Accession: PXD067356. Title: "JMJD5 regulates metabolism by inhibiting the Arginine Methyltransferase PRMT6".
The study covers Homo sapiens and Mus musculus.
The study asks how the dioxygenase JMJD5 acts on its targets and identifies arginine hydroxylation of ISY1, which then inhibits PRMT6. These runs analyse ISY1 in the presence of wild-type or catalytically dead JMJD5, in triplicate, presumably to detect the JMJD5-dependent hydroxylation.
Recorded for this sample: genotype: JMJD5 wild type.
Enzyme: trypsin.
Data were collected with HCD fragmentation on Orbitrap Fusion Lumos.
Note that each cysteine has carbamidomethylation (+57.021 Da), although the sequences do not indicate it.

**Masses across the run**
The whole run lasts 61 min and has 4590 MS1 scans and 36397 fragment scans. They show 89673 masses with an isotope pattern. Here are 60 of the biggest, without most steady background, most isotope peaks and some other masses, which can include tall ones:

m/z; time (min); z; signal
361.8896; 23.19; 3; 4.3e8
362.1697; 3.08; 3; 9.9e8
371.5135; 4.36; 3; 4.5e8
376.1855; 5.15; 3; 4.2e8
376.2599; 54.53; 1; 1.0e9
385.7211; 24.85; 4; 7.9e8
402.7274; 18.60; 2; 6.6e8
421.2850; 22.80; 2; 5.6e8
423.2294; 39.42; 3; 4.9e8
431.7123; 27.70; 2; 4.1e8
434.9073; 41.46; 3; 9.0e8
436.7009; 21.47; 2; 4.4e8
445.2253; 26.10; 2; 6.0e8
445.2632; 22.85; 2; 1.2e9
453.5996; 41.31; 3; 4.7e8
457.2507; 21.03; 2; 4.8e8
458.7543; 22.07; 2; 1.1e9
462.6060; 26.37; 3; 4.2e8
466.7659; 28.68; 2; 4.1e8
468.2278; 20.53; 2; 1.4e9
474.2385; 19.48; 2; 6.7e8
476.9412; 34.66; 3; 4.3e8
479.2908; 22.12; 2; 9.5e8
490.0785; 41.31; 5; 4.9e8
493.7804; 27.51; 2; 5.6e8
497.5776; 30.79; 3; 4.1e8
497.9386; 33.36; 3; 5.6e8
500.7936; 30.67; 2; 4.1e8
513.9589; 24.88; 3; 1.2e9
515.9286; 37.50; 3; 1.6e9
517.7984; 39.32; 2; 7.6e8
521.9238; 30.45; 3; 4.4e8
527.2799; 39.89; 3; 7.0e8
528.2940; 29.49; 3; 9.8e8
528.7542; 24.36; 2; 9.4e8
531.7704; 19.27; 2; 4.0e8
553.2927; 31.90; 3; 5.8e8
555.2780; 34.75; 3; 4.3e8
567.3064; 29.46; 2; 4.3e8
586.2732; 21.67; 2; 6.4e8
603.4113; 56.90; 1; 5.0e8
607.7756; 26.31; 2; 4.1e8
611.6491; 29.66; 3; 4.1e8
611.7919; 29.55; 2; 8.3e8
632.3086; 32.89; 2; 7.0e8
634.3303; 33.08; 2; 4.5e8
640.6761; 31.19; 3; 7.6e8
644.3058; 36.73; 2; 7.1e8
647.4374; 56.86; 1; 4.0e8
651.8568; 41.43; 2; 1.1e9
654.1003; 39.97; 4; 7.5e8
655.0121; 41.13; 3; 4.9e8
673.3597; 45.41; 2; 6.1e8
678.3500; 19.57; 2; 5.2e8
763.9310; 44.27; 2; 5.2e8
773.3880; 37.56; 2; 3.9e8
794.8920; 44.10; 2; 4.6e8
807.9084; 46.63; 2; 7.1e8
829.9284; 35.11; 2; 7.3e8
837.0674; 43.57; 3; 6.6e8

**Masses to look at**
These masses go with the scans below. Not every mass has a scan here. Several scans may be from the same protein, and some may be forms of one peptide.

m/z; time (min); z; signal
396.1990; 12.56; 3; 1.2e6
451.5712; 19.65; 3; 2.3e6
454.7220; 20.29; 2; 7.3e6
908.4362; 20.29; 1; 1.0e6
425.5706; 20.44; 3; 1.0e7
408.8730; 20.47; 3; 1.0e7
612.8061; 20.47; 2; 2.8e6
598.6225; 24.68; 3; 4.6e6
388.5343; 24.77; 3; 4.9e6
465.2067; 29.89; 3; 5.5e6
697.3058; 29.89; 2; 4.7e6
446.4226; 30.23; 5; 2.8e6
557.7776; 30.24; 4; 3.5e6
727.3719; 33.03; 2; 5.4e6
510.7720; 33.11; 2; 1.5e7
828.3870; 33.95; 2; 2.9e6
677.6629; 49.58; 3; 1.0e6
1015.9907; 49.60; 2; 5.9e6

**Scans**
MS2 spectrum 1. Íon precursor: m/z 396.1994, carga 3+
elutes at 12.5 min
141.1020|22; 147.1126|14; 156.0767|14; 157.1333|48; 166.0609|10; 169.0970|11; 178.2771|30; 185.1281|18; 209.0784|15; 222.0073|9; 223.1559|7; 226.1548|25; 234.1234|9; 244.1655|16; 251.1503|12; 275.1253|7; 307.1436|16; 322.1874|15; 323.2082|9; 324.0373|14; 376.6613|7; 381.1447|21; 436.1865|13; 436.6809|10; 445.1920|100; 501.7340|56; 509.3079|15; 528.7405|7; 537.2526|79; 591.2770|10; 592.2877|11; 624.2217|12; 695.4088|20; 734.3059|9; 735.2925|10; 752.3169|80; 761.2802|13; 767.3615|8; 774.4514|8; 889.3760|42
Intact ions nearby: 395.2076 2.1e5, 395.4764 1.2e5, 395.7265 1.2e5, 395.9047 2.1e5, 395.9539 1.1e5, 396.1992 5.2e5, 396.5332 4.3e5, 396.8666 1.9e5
Best hit: IALHCRECK
Certainty: 0.99
Protein: Rap guanine nucleotide exchange factor 6 (RAPGEF6, Q8TEU7) (or a close relative)
Peak assignments: y1 147.1126 | a2 157.1333 | b2 185.1281 | internal LH-CO 223.1559 | internal LH 251.1503 | y2 307.1436 | internal ALH 322.1874 | y5^2 376.6613 | y3 436.1865 | y6-NH3^2 436.6809 | y6^2 445.1920 | y7^2 501.7340 | y8-NH3^2 528.7405 | y8^2 537.2526 | y4 592.2877 | y5-H2O 734.3059 | y5-NH3 735.2925 | y5 752.3169 | y6 889.3760

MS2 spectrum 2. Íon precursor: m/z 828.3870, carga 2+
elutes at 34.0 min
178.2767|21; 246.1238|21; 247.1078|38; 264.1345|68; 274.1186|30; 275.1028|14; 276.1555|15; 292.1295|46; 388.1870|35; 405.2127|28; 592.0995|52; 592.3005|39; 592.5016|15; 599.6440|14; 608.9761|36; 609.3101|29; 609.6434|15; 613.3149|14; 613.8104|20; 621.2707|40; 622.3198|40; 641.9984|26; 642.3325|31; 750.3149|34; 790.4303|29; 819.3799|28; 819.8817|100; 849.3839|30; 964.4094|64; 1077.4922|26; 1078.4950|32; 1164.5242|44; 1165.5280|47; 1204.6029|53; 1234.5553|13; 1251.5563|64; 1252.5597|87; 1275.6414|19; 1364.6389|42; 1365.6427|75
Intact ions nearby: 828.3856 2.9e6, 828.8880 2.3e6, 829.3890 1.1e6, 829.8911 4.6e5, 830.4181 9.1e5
Best hit: QYLSSLDVETDEEK
Certainty: 0.55
Other candidates: QYLSSLDIDTDEEK 0.40
Protein: Rap guanine nucleotide exchange factor 6 (RAPGEF6, Q8TEU7), if the peptide is right
Peak assignments, assuming the first: a2 264.1345 | b2-H2O 274.1186 | b2-NH3 275.1028 | y2 276.1555 | b2 292.1295 | b3-NH3 388.1870 | b3 405.2127 | y5 621.2707 | y6 750.3149 | precursor-H2O^2 819.3799 | y7 849.3839 | y8 964.4094 | y9 1077.4922 | y9 iso1 1078.4950 | y10 1164.5242 | y10 iso1 1165.5280 | b11-NH3 1234.5553 | y12 1364.6389

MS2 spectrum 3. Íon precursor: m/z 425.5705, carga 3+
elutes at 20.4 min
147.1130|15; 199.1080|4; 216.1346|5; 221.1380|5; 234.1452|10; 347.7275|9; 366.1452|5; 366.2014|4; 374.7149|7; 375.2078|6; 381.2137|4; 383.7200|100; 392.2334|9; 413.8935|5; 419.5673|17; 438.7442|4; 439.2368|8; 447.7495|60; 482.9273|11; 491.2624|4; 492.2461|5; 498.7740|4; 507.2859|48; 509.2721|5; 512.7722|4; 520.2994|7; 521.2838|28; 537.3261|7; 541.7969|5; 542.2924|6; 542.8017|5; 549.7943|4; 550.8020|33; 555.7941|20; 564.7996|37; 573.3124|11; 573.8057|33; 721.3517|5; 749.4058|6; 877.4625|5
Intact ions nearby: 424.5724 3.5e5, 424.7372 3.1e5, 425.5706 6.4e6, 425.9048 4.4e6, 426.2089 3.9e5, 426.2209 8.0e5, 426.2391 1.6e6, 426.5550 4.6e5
Best hit: QRRLPDQFSK
Certainty: 0.99
Protein: Rap guanine nucleotide exchange factor 6 (RAPGEF6, Q8TEU7)
Peak assignments: y1 147.1130 | y2-H2O 216.1346 | b3^2 221.1380 | y2 234.1452 | b6-H2O^2 374.7149 | b6-NH3^2 375.2078 | y3 381.2137 | b6^2 383.7200 | precursor-H2O^3 419.5673 | b7-H2O^2 438.7442 | b7-NH3^2 439.2368 | b7^2 447.7495 | y4-H2O 491.2624 | y4-NH3 492.2461 | y4 509.2721 | b8-NH3^2 512.7722 | b8^2 521.2838 | b4-NH3 537.3261 | b9-H2O^2 555.7941 | b9^2 564.7996 | y6 721.3517 | b6-NH3 749.4058 | b7-NH3 877.4625

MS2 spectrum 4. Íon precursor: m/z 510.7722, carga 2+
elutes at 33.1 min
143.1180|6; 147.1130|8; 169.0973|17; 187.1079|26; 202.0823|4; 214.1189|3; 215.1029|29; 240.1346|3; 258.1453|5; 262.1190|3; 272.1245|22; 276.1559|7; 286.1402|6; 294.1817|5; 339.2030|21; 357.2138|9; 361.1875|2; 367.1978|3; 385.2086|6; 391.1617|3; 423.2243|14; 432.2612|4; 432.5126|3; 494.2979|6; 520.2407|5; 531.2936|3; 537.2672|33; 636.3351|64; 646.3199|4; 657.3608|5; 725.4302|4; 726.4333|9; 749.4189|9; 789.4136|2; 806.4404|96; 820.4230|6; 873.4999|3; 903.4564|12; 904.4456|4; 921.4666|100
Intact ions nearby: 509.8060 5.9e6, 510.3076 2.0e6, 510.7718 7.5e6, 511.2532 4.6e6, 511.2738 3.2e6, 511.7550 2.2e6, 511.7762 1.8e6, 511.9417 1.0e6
Best hit: VDGLVNFEK
Certainty: 0.99
Protein: Rap guanine nucleotide exchange factor 6 (RAPGEF6, Q8TEU7) (or a close relative)
Peak assignments: y1 147.1130 | a2 187.1079 | internal VN 214.1189 | b2 215.1029 | y2-H2O 258.1453 | internal NF 262.1190 | b3 272.1245 | y2 276.1559 | internal DGL 286.1402 | a4 357.2138 | internal VNF 361.1875 | b4-H2O 367.1978 | b4 385.2086 | internal NFE 391.1617 | y3 423.2243 | y4-NH3 520.2407 | y4 537.2672 | y5 636.3351 | y6 749.4189 | y7-NH3 789.4136 | y7 806.4404 | y8-H2O 903.4564 | y8-NH3 904.4456 | y8 921.4666

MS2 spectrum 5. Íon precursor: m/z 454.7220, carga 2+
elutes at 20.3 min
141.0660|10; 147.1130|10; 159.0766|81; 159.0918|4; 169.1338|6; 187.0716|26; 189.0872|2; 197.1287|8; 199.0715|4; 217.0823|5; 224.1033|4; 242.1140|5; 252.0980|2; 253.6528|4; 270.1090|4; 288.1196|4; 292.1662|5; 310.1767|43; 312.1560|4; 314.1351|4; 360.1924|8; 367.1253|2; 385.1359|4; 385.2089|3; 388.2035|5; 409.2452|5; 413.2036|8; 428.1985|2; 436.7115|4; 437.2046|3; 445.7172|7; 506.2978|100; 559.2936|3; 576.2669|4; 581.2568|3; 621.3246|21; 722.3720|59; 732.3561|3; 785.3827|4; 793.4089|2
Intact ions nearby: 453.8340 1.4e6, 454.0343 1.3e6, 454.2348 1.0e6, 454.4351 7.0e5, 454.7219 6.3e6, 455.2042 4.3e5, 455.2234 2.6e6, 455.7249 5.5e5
Best hit: DATDPVYK
Certainty: 0.99
Protein: Rap guanine nucleotide exchange factor 6 (RAPGEF6, Q8TEU7)
Peak assignments: y1 147.1130 | a2 159.0766 | internal PV-CO 169.1338 | b2 187.0716 | internal TD-CO 189.0872 | internal PV 197.1287 | internal TD-H2O 199.0715 | internal TD 217.0823 | y4^2 253.6528 | b3-H2O 270.1090 | b3 288.1196 | y2-H2O 292.1662 | y2 310.1767 | internal DPV 312.1560 | internal TDP 314.1351 | internal PVY 360.1924 | b4-H2O 385.1359 | y7-H2O^2 388.2035 | y3 409.2452 | internal TDPV 413.2036 | precursor-H2O^2 445.7172 | y4 506.2978 | b6-H2O 581.2568 | y5 621.3246 | y6 722.3720 | y7 793.4089

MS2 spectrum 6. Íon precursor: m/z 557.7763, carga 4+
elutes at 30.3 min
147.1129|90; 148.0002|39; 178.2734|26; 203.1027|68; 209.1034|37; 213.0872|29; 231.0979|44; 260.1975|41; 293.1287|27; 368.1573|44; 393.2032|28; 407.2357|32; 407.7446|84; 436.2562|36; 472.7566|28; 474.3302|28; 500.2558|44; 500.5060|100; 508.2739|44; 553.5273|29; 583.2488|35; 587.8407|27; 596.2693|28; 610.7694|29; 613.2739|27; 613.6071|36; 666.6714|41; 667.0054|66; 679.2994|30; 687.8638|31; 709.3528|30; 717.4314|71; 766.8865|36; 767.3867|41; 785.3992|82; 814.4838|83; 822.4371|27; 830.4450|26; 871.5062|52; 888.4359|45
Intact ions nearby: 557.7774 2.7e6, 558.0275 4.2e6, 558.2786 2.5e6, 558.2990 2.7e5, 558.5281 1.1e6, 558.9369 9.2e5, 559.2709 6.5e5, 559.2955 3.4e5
Best hit: TEHASGIGDHSQHGPGWTLLK
Certainty: 0.99
Protein: Rap guanine nucleotide exchange factor 6 (RAPGEF6, Q8TEU7)
Peak assignments: y1 147.1129 | a2 203.1027 | internal HA 209.1034 | b2-H2O 213.0872 | b2 231.0979 | y2 260.1975 | b3 368.1573 | y7^2 407.7446 | y8^2 436.2562 | y4 474.3302 | y19^4 500.2558 | y19^4 iso1 500.5060 | b6 583.2488 | b12^2 610.7694 | y19^3 666.6714 | y19^3 iso1 667.0054 | b13^2 679.2994 | y6 717.4314 | y14^2 766.8865 | y14^2 iso1 767.3867 | y7 814.4838 | y8 871.5062

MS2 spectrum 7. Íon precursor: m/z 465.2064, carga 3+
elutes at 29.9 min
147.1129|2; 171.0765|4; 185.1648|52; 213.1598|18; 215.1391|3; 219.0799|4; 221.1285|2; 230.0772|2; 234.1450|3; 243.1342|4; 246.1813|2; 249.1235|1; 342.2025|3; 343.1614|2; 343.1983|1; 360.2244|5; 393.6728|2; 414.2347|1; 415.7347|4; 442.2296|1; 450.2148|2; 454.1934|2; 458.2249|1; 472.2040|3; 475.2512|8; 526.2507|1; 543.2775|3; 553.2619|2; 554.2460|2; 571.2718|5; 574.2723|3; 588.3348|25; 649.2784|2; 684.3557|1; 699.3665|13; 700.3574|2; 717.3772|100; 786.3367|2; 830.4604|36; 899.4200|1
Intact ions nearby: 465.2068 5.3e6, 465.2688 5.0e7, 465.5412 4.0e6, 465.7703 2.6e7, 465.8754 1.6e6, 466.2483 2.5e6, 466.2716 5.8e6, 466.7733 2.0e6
Best hit: DMTFLHEGNDSK
Certainty: 0.90
Protein: Rap guanine nucleotide exchange factor 6 (RAPGEF6, Q8TEU7)
Peak assignments: y1 147.1129 | a2 219.0799 | y2 234.1450 | y7^2 393.6728 | y8^2 450.2148 | y10^2 574.2723 | y6 649.2784 | y7 786.3367 | y8 899.4200

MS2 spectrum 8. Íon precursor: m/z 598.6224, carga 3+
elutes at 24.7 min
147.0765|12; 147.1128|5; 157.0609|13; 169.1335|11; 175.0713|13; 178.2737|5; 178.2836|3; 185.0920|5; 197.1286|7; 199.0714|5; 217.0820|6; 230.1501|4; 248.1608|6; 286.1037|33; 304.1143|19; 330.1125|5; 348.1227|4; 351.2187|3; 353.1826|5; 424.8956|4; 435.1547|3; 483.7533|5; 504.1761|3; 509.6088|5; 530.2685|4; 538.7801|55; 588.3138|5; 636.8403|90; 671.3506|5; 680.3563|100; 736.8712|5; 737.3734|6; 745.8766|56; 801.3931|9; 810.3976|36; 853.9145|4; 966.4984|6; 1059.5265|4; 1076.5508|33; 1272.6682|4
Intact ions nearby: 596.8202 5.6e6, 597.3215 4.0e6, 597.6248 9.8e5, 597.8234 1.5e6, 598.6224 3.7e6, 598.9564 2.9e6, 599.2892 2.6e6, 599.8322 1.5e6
Best hit: SSEMSPVPMRSAGQTTK
Certainty: 0.99
Protein: Rap guanine nucleotide exchange factor 6 (RAPGEF6, Q8TEU7)
Peak assignments: a2 147.0765 | y1 147.1128 | b2-H2O 157.0609 | internal PV-CO 169.1335 | b2 175.0713 | internal SP 185.0920 | internal PV 197.1286 | internal SE-H2O 199.0714 | internal SE 217.0820 | y2-H2O 230.1501 | y2 248.1608 | b3-H2O 286.1037 | b3 304.1143 | internal SEM-H2O 330.1125 | internal SEM 348.1227 | b4 435.1547 | b5-H2O 504.1761 | y10-NH3^2 530.2685 | y10^2 538.7801 | y11^2 588.3138 | y12^2 636.8403 | y13-H2O^2 671.3506 | y13^2 680.3563 | y14-H2O^2 736.8712 | y14-H2O^2 iso1 737.3734 | y14^2 745.8766 | y15-H2O^2 801.3931 | y15^2 810.3976 | y16^2 853.9145 | y10-NH3 1059.5265 | y10 1076.5508 | y12 1272.6682

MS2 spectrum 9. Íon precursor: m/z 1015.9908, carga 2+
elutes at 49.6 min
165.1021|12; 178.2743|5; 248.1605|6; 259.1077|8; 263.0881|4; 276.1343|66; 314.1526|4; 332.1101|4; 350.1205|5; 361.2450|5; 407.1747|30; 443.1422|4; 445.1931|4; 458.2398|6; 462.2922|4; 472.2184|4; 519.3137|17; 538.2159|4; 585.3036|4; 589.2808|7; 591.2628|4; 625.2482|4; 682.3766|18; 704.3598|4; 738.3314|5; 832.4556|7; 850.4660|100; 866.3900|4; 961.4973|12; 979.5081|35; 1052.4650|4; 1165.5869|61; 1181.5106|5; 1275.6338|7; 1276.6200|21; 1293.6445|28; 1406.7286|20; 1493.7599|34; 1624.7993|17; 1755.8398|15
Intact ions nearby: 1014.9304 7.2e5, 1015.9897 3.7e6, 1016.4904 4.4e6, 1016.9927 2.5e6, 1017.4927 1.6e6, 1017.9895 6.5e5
Best hit: FQMMSLQWEPAYGTLTK
Certainty: 0.99
Protein: Rap guanine nucleotide exchange factor 6 (RAPGEF6, Q8TEU7)
Peak assignments: y2 248.1605 | b2-NH3 259.1077 | internal MM 263.0881 | b2 276.1343 | internal MMS-H2O 332.1101 | internal MMS 350.1205 | y3 361.2450 | b3 407.1747 | y4 462.2922 | y5 519.3137 | b4 538.2159 | b5 625.2482 | y6 682.3766 | b6 738.3314 | y8-H2O 832.4556 | y8 850.4660 | b7 866.3900 | y9-H2O 961.4973 | y9 979.5081 | b8 1052.4650 | y10 1165.5869 | b9 1181.5106 | y11-H2O 1275.6338 | y11-NH3 1276.6200 | y11 1293.6445 | y12 1406.7286 | y13 1493.7599 | y14 1624.7993 | y15 1755.8398

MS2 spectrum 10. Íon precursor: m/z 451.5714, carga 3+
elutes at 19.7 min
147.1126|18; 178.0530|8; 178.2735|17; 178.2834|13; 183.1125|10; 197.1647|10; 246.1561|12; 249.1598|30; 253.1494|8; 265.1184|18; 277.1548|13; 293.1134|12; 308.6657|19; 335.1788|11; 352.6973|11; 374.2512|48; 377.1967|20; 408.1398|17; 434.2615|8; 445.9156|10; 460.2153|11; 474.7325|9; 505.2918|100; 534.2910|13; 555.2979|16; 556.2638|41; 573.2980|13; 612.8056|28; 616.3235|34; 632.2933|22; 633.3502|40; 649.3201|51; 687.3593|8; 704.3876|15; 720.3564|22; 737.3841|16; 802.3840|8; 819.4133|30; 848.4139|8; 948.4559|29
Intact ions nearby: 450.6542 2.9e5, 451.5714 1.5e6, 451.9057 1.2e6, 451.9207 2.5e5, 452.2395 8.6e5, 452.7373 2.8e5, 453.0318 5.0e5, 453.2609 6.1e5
Best hit: KLYEDAQMARK
Certainty: 0.99
Protein: Rap guanine nucleotide exchange factor 6 (RAPGEF6, Q8TEU7) (or a close relative)
Peak assignments: y1 147.1126 | internal LY-CO 249.1598 | y4^2 253.1494 | internal YE-CO 265.1184 | internal LY 277.1548 | internal YE 293.1134 | y5-NH3^2 308.6657 | y6^2 352.6973 | y3 374.2512 | internal YED 408.1398 | y8^2 474.7325 | y4 505.2918 | b4 534.2910 | y9^2 556.2638 | y10^2 612.8056 | y5-NH3 616.3235 | b5-NH3 632.2933 | y5 633.3502 | b5 649.3201 | y6-NH3 687.3593 | y6 704.3876 | b6 720.3564 | y7-NH3 802.3840 | y7 819.4133 | b7 848.4139 | y8 948.4559

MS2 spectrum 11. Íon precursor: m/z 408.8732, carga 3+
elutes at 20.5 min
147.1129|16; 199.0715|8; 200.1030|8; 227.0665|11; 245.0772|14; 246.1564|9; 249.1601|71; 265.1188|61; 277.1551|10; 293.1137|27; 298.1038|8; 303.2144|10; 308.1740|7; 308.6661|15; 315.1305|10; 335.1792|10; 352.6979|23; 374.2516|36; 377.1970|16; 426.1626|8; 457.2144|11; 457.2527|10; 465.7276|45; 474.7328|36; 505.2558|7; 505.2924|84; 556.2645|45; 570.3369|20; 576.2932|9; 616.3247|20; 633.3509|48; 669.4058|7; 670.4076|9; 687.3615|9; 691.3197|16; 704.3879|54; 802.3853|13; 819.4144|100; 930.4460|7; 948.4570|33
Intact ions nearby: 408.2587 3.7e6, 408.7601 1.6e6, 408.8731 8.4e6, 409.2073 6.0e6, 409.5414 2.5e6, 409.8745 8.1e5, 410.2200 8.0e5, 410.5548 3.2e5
Against scan 10, this peptide measures about 128.09 Da lighter. The peaks in common include that scan's y4, y5, y6, y6^2, y7, y8, y8^2 and y9^2.
Best hit: LYEDAQMARK
Certainty: 0.99
Protein: Rap guanine nucleotide exchange factor 6 (RAPGEF6, Q8TEU7) (or a close relative)
Peak assignments: y1 147.1129 | internal AQ 200.1030 | internal ED-H2O 227.0665 | internal ED 245.0772 | a2 249.1601 | internal YE-CO 265.1188 | b2 277.1551 | internal YE 293.1137 | y2 303.2144 | y5-NH3^2 308.6661 | internal DAQ 315.1305 | y6^2 352.6979 | y3 374.2516 | y8-H2O^2 465.7276 | y8^2 474.7328 | y4 505.2924 | y9^2 556.2645 | y5-NH3 616.3247 | y5 633.3509 | y6-NH3 687.3615 | y6 704.3879 | y7-NH3 802.3853 | y7 819.4144 | y8-H2O 930.4460 | y8 948.4570

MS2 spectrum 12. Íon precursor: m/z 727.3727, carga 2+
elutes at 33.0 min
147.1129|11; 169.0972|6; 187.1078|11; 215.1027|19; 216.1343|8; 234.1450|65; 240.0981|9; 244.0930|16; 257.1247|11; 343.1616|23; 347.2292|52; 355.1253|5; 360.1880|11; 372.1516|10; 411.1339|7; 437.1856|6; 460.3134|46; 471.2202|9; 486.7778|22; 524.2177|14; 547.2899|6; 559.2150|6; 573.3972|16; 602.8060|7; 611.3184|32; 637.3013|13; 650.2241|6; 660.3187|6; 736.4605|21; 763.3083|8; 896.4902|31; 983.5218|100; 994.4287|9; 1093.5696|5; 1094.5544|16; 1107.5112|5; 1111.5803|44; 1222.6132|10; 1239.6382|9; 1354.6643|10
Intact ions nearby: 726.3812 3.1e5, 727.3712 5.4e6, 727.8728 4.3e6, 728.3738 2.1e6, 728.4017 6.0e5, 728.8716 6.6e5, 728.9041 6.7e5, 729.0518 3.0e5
Best hit: VDQQSCYIIISK
Certainty: 0.99
Protein: Rap guanine nucleotide exchange factor 6 (RAPGEF6, Q8TEU7)
Peak assignments: y1 147.1129 | a2 187.1078 | b2 215.1027 | y2-H2O 216.1343 | y2 234.1450 | internal DQ 244.0930 | internal QQ 257.1247 | b3 343.1616 | y3 347.2292 | internal DQQ 372.1516 | internal SCY 411.1339 | internal CYI 437.1856 | y4 460.3134 | b4 471.2202 | internal SCYI 524.2177 | y9-H2O^2 547.2899 | y5 573.3972 | y10-H2O^2 611.3184 | y6 736.4605 | y7 896.4902 | y8 983.5218 | b8 994.4287 | y9-H2O 1093.5696 | y9-NH3 1094.5544 | b9 1107.5112 | y9 1111.5803 | y10-NH3 1222.6132 | y10 1239.6382 | y11 1354.6643

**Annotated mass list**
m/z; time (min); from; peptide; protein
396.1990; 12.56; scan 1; IALHCRECK; RAPGEF6 (or a close relative)
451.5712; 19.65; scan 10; KLYEDAQMARK; RAPGEF6 (or a close relative)
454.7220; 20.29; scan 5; DATDPVYK; RAPGEF6
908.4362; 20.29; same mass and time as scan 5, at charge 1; DATDPVYK; RAPGEF6
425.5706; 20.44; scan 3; QRRLPDQFSK; RAPGEF6
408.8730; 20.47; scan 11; LYEDAQMARK; RAPGEF6 (or a close relative)
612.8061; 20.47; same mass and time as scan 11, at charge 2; LYEDAQMARK; RAPGEF6 (or a close relative)
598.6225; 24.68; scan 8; SSEMSPVPMRSAGQTTK; RAPGEF6
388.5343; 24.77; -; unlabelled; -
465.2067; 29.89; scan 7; DMTFLHEGNDSK; RAPGEF6
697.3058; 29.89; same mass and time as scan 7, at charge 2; DMTFLHEGNDSK; RAPGEF6
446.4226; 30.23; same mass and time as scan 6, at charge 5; TEHASGIGDHSQHGPGWTLLK; RAPGEF6
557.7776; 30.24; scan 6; TEHASGIGDHSQHGPGWTLLK; RAPGEF6
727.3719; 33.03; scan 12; VDQQSCYIIISK; RAPGEF6
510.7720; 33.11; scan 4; VDGLVNFEK; RAPGEF6 (or a close relative)
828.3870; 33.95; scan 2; QYLSSLDVETDEEK (uncertain); RAPGEF6, if the peptide is right
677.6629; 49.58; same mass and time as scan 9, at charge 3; FQMMSLQWEPAYGTLTK; RAPGEF6
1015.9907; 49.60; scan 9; FQMMSLQWEPAYGTLTK; RAPGEF6

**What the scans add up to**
- Scans 1, 3, 4, 5, 6, 7, 8, 9, 10, 11 and 12: 11 peptides of Rap guanine nucleotide exchange factor 6 (RAPGEF6, Q8TEU7). These scans cover residues 758-769, 808-817, 937-945, 1019-1039, 1100-1110, 1127-1143, 1153-1169, 1310-1330 and 1470-1477 of its 1601 residues. 4 of the peptides could also come from a close relative. Scan 2 may belong here too.